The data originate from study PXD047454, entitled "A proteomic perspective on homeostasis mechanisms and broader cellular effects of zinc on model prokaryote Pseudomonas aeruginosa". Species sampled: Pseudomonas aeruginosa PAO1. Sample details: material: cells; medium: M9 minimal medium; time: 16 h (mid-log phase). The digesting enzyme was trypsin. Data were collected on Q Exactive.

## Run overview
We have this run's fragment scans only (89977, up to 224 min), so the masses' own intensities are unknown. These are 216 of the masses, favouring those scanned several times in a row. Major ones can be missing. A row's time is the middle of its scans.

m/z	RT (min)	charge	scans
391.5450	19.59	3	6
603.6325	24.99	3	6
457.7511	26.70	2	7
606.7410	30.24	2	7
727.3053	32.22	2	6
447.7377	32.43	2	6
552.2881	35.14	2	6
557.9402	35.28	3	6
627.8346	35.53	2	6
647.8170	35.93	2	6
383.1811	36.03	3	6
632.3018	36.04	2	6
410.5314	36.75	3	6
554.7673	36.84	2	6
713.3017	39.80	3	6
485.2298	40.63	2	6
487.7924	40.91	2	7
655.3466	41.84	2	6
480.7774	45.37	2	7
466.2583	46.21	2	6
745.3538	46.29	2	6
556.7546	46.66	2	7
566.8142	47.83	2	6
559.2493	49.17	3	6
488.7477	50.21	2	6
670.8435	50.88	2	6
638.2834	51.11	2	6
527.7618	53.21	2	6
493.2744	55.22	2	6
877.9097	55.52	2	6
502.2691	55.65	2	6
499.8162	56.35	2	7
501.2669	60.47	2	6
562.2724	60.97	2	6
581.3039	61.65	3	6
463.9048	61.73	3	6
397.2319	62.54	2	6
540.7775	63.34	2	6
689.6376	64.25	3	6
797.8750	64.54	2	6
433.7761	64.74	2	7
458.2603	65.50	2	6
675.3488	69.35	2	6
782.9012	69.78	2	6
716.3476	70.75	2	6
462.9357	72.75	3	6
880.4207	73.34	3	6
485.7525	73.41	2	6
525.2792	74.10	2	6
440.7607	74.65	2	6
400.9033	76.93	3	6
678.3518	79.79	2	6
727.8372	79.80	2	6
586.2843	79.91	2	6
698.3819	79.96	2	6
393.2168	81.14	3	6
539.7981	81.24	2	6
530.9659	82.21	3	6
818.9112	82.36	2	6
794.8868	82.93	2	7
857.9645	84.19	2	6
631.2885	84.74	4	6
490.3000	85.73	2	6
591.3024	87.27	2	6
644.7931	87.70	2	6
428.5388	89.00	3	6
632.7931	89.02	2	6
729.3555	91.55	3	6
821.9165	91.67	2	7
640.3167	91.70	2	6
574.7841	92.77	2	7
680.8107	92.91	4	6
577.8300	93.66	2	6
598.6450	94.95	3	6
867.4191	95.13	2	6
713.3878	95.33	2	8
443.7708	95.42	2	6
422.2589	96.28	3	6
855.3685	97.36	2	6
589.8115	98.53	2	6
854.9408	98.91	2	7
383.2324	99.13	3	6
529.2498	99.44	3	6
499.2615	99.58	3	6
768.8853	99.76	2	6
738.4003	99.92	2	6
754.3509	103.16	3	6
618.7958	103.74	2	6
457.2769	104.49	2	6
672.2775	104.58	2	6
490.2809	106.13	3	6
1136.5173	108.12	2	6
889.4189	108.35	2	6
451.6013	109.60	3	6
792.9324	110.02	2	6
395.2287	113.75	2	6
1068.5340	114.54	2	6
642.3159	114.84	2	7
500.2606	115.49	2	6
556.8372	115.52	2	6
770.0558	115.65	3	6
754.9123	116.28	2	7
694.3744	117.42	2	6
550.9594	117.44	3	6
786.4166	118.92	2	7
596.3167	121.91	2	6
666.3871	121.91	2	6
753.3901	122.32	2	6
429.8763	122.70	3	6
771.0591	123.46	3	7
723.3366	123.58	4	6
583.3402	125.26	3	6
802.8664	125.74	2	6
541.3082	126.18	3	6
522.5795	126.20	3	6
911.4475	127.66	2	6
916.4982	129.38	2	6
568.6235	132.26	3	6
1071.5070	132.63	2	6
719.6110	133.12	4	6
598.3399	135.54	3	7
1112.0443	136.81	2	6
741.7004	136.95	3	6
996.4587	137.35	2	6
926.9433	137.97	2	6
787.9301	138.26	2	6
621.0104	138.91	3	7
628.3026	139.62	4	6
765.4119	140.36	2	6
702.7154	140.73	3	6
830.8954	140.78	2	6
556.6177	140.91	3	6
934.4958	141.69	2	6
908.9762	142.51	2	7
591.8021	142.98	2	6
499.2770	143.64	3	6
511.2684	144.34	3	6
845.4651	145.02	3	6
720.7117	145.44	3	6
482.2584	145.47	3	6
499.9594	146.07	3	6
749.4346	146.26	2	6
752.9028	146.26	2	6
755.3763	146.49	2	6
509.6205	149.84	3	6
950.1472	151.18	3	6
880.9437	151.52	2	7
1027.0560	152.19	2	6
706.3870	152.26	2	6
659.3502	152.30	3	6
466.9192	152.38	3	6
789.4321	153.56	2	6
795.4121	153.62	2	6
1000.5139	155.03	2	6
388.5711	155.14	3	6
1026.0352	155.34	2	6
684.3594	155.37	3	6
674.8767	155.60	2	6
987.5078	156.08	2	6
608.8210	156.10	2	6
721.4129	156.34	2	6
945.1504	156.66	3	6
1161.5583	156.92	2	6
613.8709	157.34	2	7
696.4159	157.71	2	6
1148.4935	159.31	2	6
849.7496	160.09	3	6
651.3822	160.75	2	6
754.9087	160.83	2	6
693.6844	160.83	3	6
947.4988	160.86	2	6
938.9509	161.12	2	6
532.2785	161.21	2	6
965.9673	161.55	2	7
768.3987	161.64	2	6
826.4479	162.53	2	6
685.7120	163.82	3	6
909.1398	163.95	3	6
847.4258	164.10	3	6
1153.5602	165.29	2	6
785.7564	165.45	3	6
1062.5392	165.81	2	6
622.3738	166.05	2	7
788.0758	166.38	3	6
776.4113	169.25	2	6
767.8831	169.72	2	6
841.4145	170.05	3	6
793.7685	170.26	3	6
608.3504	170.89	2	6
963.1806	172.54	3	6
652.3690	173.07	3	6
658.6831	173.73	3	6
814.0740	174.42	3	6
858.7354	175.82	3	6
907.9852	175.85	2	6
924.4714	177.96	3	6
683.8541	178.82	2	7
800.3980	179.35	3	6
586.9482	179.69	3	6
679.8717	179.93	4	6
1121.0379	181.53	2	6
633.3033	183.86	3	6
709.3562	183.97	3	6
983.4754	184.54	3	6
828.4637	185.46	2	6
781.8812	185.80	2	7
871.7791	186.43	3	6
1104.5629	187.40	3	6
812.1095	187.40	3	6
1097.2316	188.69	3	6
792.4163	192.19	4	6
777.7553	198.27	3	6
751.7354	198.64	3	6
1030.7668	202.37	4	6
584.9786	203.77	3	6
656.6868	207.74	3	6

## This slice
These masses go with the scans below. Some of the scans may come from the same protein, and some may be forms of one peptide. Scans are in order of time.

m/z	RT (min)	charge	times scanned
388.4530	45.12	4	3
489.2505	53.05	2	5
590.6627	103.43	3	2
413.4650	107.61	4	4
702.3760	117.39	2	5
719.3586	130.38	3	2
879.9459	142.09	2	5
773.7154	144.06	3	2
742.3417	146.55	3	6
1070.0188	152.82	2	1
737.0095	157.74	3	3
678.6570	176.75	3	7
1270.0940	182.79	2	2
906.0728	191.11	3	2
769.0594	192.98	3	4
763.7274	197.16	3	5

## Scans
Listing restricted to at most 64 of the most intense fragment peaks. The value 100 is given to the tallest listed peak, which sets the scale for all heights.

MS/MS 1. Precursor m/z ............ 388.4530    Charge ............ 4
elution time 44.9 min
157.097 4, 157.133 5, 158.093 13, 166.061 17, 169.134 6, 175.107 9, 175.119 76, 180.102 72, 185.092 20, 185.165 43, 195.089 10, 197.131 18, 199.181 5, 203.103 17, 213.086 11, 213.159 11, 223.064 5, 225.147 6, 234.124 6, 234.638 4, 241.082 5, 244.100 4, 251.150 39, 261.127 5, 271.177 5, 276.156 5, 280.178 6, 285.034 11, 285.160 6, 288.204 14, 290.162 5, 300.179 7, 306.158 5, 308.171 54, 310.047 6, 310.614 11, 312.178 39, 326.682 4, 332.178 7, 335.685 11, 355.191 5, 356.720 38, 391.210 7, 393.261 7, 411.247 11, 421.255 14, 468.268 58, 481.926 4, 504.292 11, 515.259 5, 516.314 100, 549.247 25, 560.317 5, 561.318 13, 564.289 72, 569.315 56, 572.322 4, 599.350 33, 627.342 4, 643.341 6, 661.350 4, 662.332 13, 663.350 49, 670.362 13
Interpreted peaks: y1 = 175.119; y2 = 312.178; y3 = 411.247; y4 = 468.268; y4++ = 234.638; y5 = 569.315; y5++ = 285.160; y6 = 670.362; y6++ = 335.685; b2 = 251.150; b3 = 308.171; b4 = 421.255; y1-NH3 = 158.093; y5-H2O++ = 276.156; y6-H2O++ = 326.682; b3-H2O = 290.162; b5-H2O = 504.292; a3 = 280.178; a4 = 393.261
Match: IHGITEETTTGVHR [0.99]

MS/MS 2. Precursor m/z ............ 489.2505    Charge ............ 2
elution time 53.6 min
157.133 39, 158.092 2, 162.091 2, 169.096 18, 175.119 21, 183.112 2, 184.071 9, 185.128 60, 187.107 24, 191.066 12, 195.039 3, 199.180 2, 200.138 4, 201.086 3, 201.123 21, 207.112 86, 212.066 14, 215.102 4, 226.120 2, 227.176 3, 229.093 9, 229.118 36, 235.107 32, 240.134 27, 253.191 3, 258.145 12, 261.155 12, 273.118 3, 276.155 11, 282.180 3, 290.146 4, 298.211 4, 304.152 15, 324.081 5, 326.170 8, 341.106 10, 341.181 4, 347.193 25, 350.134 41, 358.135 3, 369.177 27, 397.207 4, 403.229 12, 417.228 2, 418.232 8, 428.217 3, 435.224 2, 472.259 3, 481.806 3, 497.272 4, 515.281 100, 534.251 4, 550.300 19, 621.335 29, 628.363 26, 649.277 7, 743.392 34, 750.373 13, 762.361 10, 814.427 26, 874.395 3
Interpreted peaks: y2 = 276.155; y3 = 347.193; y4 = 418.232; y5 = 515.281; y5++ = 258.145; y6 = 628.363; y7 = 743.392; y8 = 814.427; b2 = 235.107; b3 = 350.134; y5-H2O = 497.272; a2 = 207.112; internal-PA = 169.096; internal-AE = 201.086; internal-DL-CO = 201.123; internal-DL = 229.118; internal-PAA = 240.134; internal-LPA = 282.180; internal-DLP = 326.170; internal-PAAE = 369.177; internal-ADLP = 397.207
Match: YADLPAAEK [0.99]
Probable second peptide in the scan: NNEAFIDR (2+, m/z 489.74): y1 = 175.119; b2 = 229.093; y2 = 290.146; b3 = 358.135; y3 = 403.229; y4 = 550.300; y5 = 621.335; y6 = 750.373

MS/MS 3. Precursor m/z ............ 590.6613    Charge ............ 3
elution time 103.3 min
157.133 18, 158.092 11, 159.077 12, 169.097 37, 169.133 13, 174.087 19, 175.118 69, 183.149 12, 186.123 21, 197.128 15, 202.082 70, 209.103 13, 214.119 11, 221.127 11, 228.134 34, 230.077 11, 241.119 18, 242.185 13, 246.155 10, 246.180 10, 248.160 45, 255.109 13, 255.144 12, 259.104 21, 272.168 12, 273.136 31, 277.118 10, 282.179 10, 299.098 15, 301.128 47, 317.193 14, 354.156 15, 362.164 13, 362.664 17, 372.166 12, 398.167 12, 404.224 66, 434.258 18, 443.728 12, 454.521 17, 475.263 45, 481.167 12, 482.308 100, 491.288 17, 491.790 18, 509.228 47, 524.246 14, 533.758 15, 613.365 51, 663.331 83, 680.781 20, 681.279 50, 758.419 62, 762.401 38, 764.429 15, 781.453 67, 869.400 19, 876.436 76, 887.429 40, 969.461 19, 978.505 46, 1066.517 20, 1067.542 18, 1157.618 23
Interpreted peaks: y2 = 248.160; y4 = 434.258; y6 = 663.331; y7 = 762.401; y8 = 876.436; y11 = 1157.618; b6 = 613.365; b8 = 781.453; b3-H2O = 255.109; b8-NH3 = 764.429; internal-PAI = 282.179
Match: NGTLKVPAINVNDSVTK [0.90]

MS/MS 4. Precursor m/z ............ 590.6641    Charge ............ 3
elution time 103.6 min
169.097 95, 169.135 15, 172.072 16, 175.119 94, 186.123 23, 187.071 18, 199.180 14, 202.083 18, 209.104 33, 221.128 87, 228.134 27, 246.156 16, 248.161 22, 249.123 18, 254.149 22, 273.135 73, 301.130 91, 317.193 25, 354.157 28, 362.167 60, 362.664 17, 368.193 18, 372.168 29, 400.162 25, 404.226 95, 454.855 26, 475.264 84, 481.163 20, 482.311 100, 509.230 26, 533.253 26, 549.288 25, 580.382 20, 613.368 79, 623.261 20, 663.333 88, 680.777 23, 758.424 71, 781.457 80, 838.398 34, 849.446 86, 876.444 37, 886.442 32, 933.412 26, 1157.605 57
Same precursor as scan 3 and at about the same time. Shared peaks include scan 3's b6, b8, y2, y6 and y8.
Interpreted peaks: y2 = 248.161; y5 = 549.288; y6 = 663.333; y8 = 876.444; b2 = 172.072; b6 = 613.368; b8 = 781.457; b4-H2O = 368.193
Match: NGTLKVPAINVNDSVTK [0.90]

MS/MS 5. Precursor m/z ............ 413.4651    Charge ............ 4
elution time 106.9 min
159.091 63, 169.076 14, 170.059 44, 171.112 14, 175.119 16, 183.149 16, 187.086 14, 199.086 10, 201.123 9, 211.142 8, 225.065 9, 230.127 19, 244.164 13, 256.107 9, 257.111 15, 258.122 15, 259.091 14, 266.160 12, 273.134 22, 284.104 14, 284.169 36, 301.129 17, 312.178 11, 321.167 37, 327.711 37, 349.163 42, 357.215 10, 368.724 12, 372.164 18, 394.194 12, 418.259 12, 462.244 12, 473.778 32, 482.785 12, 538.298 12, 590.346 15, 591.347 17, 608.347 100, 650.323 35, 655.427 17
Interpreted peaks: y2 = 284.169; y5 = 608.347; y6++ = 368.724; y7++ = 418.259; y8++ = 482.785; b2 = 301.129; b3 = 372.164; y2-H2O = 266.160; y8-H2O++ = 473.778; y9-H2O++ = 538.298; b2-NH3 = 284.104; a2 = 273.134; internal-WA-CO = 230.127; internal-WA = 258.122; internal-EE = 259.091; internal-PQVH = 462.244; immonium W = 159.091
Match: NWAWEEVKPQVHK [0.99]

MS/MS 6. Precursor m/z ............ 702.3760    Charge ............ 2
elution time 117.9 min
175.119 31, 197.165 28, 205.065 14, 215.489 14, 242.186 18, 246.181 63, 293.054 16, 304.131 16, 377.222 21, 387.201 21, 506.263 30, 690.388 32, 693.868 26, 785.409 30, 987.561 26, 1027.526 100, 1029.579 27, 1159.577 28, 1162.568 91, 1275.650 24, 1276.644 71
Interpreted peaks: y2 = 246.181; y3 = 377.222; y4 = 506.263; y6 = 690.388; y10 = 1162.568; y11 = 1275.650; b2 = 242.186; b7 = 785.409; b9 = 1027.526; precursor-NH3++ = 693.868
Match: KLDEEVALEMVK [0.99]

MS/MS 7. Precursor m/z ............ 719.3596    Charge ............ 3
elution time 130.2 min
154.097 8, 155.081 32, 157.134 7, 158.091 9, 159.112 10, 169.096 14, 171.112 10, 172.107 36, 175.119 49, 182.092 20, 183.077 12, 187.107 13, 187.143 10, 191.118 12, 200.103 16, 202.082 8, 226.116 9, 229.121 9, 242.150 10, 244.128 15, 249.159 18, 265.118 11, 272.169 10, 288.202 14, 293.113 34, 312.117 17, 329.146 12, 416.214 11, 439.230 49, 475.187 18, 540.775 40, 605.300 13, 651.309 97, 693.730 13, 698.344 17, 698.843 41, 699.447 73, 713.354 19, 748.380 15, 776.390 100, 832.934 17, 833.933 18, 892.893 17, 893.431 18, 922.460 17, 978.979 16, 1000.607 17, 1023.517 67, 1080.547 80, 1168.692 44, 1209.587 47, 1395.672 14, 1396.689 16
Interpreted peaks: y1 = 175.119; y3 = 439.230; y5 = 651.309; y8 = 1023.517; y9 = 1080.547; y9++ = 540.775; y10 = 1209.587; y12 = 1395.672; y12++ = 698.344; y14++ = 776.390; y15++ = 832.934; y17++ = 978.979; b2 = 200.103; b3 = 329.146; b5 = 605.300; y1-NH3 = 158.091; b2-H2O = 182.092; b2-NH3 = 183.077; b3-NH3 = 312.117; b4-NH3 = 475.187; a2 = 172.107; precursor-H2O+++ = 713.354; internal-GP = 155.081; internal-VS-CO = 159.112; internal-VS-H2O = 169.096; internal-IG = 171.112; internal-VS = 187.107; internal-GVS-H2O = 226.116; internal-GVS = 244.128; internal-TY = 265.118; internal-EY = 293.113
Match: QAEYIGVSVEGPFKPDTYR [0.99]

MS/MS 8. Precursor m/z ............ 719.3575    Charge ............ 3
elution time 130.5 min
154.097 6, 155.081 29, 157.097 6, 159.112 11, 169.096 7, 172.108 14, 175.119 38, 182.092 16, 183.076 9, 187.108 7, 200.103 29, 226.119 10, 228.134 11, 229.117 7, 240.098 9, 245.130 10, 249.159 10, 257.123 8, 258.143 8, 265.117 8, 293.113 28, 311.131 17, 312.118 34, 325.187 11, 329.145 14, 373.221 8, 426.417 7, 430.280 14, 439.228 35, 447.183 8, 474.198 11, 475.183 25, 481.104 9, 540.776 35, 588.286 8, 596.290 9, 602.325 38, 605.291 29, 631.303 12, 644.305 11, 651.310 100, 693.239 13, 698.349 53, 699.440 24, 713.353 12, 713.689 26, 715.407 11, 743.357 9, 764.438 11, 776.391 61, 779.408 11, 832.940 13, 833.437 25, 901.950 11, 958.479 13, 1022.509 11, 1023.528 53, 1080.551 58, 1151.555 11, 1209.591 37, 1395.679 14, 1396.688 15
The same precursor as scan 7 and at about the same time. The peaks in common include that scan's y8, y9, y9++, y10, y12, y12++, y14++ and y15++.
Interpreted peaks: y1 = 175.119; y3 = 439.228; y5 = 651.310; y6 = 779.408; y8 = 1023.528; y9 = 1080.551; y9++ = 540.776; y10 = 1209.591; y12 = 1395.679; y12++ = 698.349; y14++ = 776.391; y15++ = 832.940; b2 = 200.103; b3 = 329.145; b5 = 605.291; y10-H2O++ = 596.290; b2-H2O = 182.092; b2-NH3 = 183.076; b3-H2O = 311.131; b3-NH3 = 312.118; b4-H2O = 474.198; b4-NH3 = 475.183; b6-H2O = 644.305; a2 = 172.108; precursor-H2O+++ = 713.353; precursor-NH3+++ = 713.689; internal-GP = 155.081; internal-GV = 157.097; internal-VS-CO = 159.112; internal-VS-H2O = 169.096; internal-VS = 187.108; internal-VE = 229.117; internal-PF = 245.130; internal-TY = 265.117; internal-EY = 293.113; internal-PFK = 373.221; y15++ isotope = 833.437; y12 isotope = 1396.688
Match: QAEYIGVSVEGPFKPDTYR [0.99]

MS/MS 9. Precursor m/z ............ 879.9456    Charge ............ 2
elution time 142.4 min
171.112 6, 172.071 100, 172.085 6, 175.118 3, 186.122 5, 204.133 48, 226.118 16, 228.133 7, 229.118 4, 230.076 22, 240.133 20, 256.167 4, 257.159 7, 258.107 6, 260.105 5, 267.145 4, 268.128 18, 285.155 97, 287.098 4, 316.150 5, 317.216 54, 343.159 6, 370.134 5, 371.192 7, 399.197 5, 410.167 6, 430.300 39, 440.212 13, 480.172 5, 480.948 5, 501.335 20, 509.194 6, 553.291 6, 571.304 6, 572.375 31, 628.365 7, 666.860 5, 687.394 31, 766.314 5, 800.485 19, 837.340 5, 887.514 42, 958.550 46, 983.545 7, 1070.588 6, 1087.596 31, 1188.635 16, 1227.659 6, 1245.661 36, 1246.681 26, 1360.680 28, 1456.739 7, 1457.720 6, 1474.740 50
Interpreted peaks: y2 = 204.133; y3 = 317.216; y4 = 430.300; y5 = 501.335; y6 = 572.375; y7 = 687.394; y8 = 800.485; y9 = 887.514; y10 = 958.550; y11 = 1087.596; y12 = 1188.635; y13 = 1245.661; y14 = 1360.680; y15 = 1474.740; b2 = 172.071; b3 = 285.155; b4 = 399.197; y2-H2O = 186.122; y13-H2O = 1227.659; y15-NH3 = 1457.720; b3-H2O = 267.145; b3-NH3 = 268.128; a3 = 257.159; internal-GI = 171.112; internal-IN = 228.133; internal-ID = 229.118; internal-ND = 230.076; internal-AAL = 256.167; internal-DAA = 258.107; internal-NDG = 287.098; internal-SID = 316.150; internal-IND = 343.159; internal-IDAA = 371.192
Match: NGINDGTEASIDAALLGK [0.99]

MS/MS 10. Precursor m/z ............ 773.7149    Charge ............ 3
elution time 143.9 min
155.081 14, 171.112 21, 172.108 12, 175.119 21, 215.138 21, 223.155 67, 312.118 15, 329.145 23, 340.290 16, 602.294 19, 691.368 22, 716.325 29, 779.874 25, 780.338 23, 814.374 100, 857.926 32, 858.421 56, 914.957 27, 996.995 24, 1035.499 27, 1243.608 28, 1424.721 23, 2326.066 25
Relative to scan 7, this peptide measures about 163.07 Da heavier. Recurring here: scan 7's b3. Shifted by that mass, divided by the ion's charge: that scan's y3 to 602.294 (y4 here), y5 to 814.374 (y6 here), y9 to 1243.608 (y10 here), y12++ to 779.874 (y13++ here), y14++ to 857.926 (y15++ here).
Interpreted peaks: y4 = 602.294; y6 = 814.374; y10 = 1243.608; y13++ = 779.874; y15++ = 857.926; b3 = 329.145; b3-NH3 = 312.118; a2 = 172.108; y15++ isotope = 858.421
Match: QAEYIGVSVEGPFKPDTYRY [0.90]

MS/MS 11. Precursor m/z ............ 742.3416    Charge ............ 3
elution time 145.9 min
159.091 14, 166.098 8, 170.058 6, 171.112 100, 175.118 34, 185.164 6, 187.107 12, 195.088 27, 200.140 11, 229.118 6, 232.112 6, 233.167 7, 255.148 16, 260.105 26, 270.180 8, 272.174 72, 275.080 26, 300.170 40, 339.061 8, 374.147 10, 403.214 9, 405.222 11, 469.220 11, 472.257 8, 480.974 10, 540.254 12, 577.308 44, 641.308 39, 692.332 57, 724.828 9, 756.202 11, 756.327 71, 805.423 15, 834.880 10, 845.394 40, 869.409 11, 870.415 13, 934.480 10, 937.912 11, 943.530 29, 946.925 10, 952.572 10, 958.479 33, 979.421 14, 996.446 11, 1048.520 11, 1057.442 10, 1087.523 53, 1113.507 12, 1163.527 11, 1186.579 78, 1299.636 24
Interpreted peaks: y1 = 175.118; y3 = 469.220; y4 = 540.254; y5 = 641.308; y6 = 756.327; y7 = 869.409; b2 = 171.112; b3 = 270.180; b10 = 1113.507; y3-CH4SO = 405.222; y5-CH4SO = 577.308; y6-CH4SO = 692.332; y10-CH4SO = 1163.527; b15-NH3++ = 834.880; internal-VC[Carbamidomethyl]N = 374.147
Match: AVVC[Carbamidomethyl]NIGHFDNEIDTAFM[Oxidation]R [0.99]

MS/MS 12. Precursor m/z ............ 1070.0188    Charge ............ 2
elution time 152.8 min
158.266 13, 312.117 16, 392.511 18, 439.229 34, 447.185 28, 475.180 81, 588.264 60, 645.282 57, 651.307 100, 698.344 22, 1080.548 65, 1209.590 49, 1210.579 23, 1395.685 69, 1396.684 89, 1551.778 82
Against scan 8, the neutral mass is about 17.03 Da lighter. Recurring here: scan 8's y3, y5, y9, y10, y12 and y12++. Shifted by that mass: scan 8's b3 to 312.117, b5 to 588.264.
Interpreted peaks: y3 = 439.229; y5 = 651.307; y9 = 1080.548; y10 = 1209.590; y12 = 1395.685; y12++ = 698.344; y14 = 1551.778; b3 = 312.117; b4 = 475.180; b5 = 588.264; b6 = 645.282; a4 = 447.185; y12 isotope = 1396.684
Match: [Gln->pyro-Glu]-QAEYIGVSVEGPFKPDTYR [0.99]

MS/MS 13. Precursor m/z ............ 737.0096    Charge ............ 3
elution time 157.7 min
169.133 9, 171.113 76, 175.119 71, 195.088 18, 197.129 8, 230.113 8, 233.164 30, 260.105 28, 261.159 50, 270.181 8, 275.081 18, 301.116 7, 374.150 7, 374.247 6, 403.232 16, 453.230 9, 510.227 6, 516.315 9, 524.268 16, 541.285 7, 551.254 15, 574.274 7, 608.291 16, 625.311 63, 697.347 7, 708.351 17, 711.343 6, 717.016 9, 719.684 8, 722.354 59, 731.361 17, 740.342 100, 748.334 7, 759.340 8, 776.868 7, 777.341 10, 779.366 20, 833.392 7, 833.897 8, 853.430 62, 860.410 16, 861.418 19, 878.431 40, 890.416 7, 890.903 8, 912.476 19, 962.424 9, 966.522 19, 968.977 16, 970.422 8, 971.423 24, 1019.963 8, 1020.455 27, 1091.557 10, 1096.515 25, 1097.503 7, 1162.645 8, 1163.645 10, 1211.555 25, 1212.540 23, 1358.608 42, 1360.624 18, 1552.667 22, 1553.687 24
Relative to scan 11, the neutral mass is about 16.00 Da lighter. The peaks in common include scan 11's b2, b3 and y1. Shifted by that mass: scan 11's y3 to 453.230, y4 to 524.268, y5 to 625.311, y6 to 740.342, y7 to 853.430.
Interpreted peaks: y1 = 175.119; y3 = 453.230; y4 = 524.268; y5 = 625.311; y6 = 740.342; y7 = 853.430; y9 = 1096.515; y10 = 1211.555; y11 = 1358.608; y12++ = 748.334; y13 = 1552.667; y14++ = 833.392; y15++ = 890.416; y16++ = 970.422; y17++ = 1019.963; b2 = 171.113; b3 = 270.181; y5-NH3 = 608.291; b7-NH3 = 697.347; internal-GH = 195.088; internal-VC[Carbamidomethyl] = 260.105; internal-C[Carbamidomethyl]N = 275.081; internal-VC[Carbamidomethyl]N = 374.150; y14++ isotope = 833.897
Match: AVVC[Carbamidomethyl]NIGHFDNEIDTAFMR [0.99]

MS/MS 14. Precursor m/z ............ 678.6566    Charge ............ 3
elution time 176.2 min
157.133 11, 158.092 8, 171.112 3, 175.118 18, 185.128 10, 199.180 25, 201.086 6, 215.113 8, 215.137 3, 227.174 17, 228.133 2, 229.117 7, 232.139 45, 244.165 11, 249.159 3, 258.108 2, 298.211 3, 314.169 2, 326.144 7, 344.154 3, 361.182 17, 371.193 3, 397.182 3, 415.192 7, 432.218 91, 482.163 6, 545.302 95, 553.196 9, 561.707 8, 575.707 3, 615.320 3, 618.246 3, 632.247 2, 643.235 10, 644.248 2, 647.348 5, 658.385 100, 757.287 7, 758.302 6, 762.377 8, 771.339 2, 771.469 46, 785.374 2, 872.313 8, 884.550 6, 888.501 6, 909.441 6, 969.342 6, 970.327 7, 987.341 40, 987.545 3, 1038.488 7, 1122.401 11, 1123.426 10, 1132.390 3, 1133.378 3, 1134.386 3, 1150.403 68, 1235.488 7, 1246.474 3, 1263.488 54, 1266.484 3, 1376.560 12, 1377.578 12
Interpreted peaks: y1 = 175.118; y2 = 232.139; y3 = 361.182; y4 = 432.218; y5 = 545.302; y6 = 658.385; y7 = 771.469; y8 = 884.550; b7 = 757.287; b8 = 872.313; b9 = 987.341; b10 = 1150.403; b10++ = 575.707; b11 = 1263.488; b11++ = 632.247; b12 = 1376.560; y1-NH3 = 158.092; y2-NH3 = 215.113; y3-NH3 = 344.154; y4-NH3 = 415.192; b10-H2O = 1132.390; b10-NH3 = 1133.378; a10 = 1122.401; a11 = 1235.488; internal-LA-CO = 157.133; internal-LA = 185.128; internal-LI-CO = 199.180; internal-AE = 201.086; internal-LI = 227.174; internal-AEG = 258.108; internal-LLA = 298.211; internal-LAE = 314.169; internal-LAEG = 371.193; internal-HNDD = 482.163; b10-NH3 isotope = 1134.386
Match: DGFDAHNDDYLILLAEGR [0.99]

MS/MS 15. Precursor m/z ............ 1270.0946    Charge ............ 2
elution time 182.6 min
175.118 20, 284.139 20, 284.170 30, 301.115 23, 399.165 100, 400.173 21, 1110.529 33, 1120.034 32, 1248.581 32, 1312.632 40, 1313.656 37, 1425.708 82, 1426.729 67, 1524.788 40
Interpreted peaks: y2 = 284.170; y12 = 1312.632; y13 = 1425.708; y14 = 1524.788; y20++ = 1120.034; b3 = 301.115; internal-PW = 284.139; internal-PWD = 399.165
Match: DGQPWDANMVLDDGGDLTEILHK [0.60] or something unlisted [0.40]

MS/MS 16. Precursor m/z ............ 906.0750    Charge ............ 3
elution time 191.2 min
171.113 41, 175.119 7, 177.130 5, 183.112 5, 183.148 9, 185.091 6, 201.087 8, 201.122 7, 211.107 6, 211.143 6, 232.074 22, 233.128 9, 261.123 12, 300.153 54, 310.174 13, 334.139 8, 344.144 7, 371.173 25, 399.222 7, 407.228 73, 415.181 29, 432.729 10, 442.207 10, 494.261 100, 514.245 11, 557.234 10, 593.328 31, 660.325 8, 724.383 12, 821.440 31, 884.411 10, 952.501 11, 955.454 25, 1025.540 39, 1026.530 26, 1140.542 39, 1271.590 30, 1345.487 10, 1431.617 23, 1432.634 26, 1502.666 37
Interpreted peaks: y2 = 310.174; y3 = 407.228; y4 = 494.261; y5 = 593.328; y7 = 821.440; y9 = 1025.540; y10 = 1140.542; y11 = 1271.590; y12 = 1431.617; y13 = 1502.666; b2 = 171.113; b3 = 300.153; b4 = 399.222; b5 = 514.245; b7 = 724.383; b8 = 884.411; b9 = 955.454; internal-PI-CO = 183.148; internal-SP = 185.091; internal-AE = 201.087; internal-PI = 211.143; internal-C[Carbamidomethyl]A = 232.074; internal-PY-CO = 233.128; internal-PY = 261.123; internal-GFE = 334.139; internal-EVD = 344.144; internal-PIC[Carbamidomethyl] = 371.173; internal-AEVD = 415.181; internal-PIC[Carbamidomethyl]A = 442.207
Match: VAEVDPIC[Carbamidomethyl]AMQAC[Carbamidomethyl]MDGFEVVSPYK [0.99]

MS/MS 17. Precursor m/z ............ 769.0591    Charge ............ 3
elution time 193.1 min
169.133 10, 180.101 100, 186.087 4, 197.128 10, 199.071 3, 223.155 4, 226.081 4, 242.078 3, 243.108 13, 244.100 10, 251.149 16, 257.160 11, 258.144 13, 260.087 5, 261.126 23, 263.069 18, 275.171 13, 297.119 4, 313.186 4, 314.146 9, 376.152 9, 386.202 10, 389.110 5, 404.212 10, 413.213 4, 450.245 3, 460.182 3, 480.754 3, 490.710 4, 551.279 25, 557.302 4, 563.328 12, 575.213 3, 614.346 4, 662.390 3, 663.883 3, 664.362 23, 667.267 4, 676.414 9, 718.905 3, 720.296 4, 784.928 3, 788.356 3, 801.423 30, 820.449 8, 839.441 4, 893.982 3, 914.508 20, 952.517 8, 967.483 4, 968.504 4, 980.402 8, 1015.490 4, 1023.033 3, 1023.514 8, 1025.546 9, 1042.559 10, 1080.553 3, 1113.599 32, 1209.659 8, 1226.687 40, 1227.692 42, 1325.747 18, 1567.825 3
Interpreted peaks: y2 = 275.171; y3 = 404.212; y4 = 551.279; y5 = 664.362; y6 = 801.423; y7 = 914.508; y8 = 1042.559; y9 = 1113.599; y9++ = 557.302; y10 = 1226.687; y11 = 1325.747; y18++ = 1023.033; b2 = 261.126; b3 = 376.152; b6 = 667.267; b9 = 980.402; y2-H2O = 257.160; y2-NH3 = 258.144; y3-H2O = 386.202; y8-NH3 = 1025.546; y10-NH3 = 1209.659; y12-NH3++ = 718.905; b2-CH4SO = 197.128; b7-H2O = 720.296; b8-CH4SO = 788.356; internal-AN = 186.087; internal-IH-CO = 223.155; internal-DGS-H2O = 242.078; internal-NQ = 243.108; internal-IH = 251.149; internal-DGS = 260.087; internal-M[Oxidation]D = 263.069; internal-LAQ = 313.186; internal-ANQ = 314.146; internal-ANQV = 413.213; internal-AQIH = 450.245; y10 isotope = 1227.692
Match: IM[Oxidation]DGSFANQVLAQIHLFEQK [0.99]

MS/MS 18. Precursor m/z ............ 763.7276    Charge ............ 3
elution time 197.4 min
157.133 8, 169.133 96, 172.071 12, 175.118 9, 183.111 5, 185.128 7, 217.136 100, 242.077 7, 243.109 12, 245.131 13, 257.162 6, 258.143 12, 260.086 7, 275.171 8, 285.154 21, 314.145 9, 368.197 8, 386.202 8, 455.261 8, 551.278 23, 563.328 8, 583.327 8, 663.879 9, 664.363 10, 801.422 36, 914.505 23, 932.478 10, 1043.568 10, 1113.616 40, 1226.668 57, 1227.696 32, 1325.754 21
Relative to scan 17, this peptide measures about 15.99 Da lighter. Recurring here: scan 17's y2, y4, y5, y6, y7, y9, y10 and y11. Shifted by that mass: that scan's b2 to 245.131.
Interpreted peaks: y2 = 275.171; y4 = 551.278; y5 = 664.363; y6 = 801.422; y7 = 914.505; y9 = 1113.616; y10 = 1226.668; y11 = 1325.754; b2 = 245.131; y2-NH3 = 258.143; y3-H2O = 386.202; a2 = 217.136; internal-LA-CO = 157.133; internal-LA = 185.128; internal-DGS-H2O = 242.077; internal-NQ = 243.109; internal-DGS = 260.086; internal-ANQ = 314.145; internal-NQVL = 455.261
Match: IMDGSFANQVLAQIHLFEQK [0.90]

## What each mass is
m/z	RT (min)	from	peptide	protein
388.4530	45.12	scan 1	IHGITEETTTGVHR	ahcY
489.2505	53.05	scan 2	YADLPAAEK	ahcY
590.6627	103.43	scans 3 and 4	NGTLKVPAINVNDSVTK	ahcY
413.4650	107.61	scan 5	NWAWEEVKPQVHK	ahcY
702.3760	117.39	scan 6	KLDEEVALEMVK	ahcY
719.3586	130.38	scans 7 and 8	QAEYIGVSVEGPFKPDTYR	ahcY
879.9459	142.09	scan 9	NGINDGTEASIDAALLGK	ahcY
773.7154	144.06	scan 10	QAEYIGVSVEGPFKPDTYRY	ahcY
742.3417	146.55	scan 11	AVVC[Carbamidomethyl]NIGHFDNEIDTAFM[Oxidation]R	ahcY
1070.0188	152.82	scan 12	[Gln->pyro-Glu]-QAEYIGVSVEGPFKPDTYR	ahcY
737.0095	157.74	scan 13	AVVC[Carbamidomethyl]NIGHFDNEIDTAFMR	ahcY
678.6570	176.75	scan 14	DGFDAHNDDYLILLAEGR	ahcY
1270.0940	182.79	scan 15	DGQPWDANMVLDDGGDLTEILHK (uncertain)	ahcY, if the peptide is right
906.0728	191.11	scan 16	VAEVDPIC[Carbamidomethyl]AMQAC[Carbamidomethyl]MDGFEVVSPYK	ahcY
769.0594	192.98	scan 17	IM[Oxidation]DGSFANQVLAQIHLFEQK	ahcY
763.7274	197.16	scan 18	IMDGSFANQVLAQIHLFEQK	ahcY

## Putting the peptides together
- Scans 1, 2, 3, 4, 5, 6, 7, 8, 9, 10, 11, 12, 13, 14, 16, 17 and 18: 12 peptides of Adenosylhomocysteinase (ahcY, Q9I685). These scans cover residues 158-171, 178-194, 249-290, 316-334, 336-348, 355-372, 386-414, 426-437 and 450-469 of its 469 residues. Scan 15 may belong here too.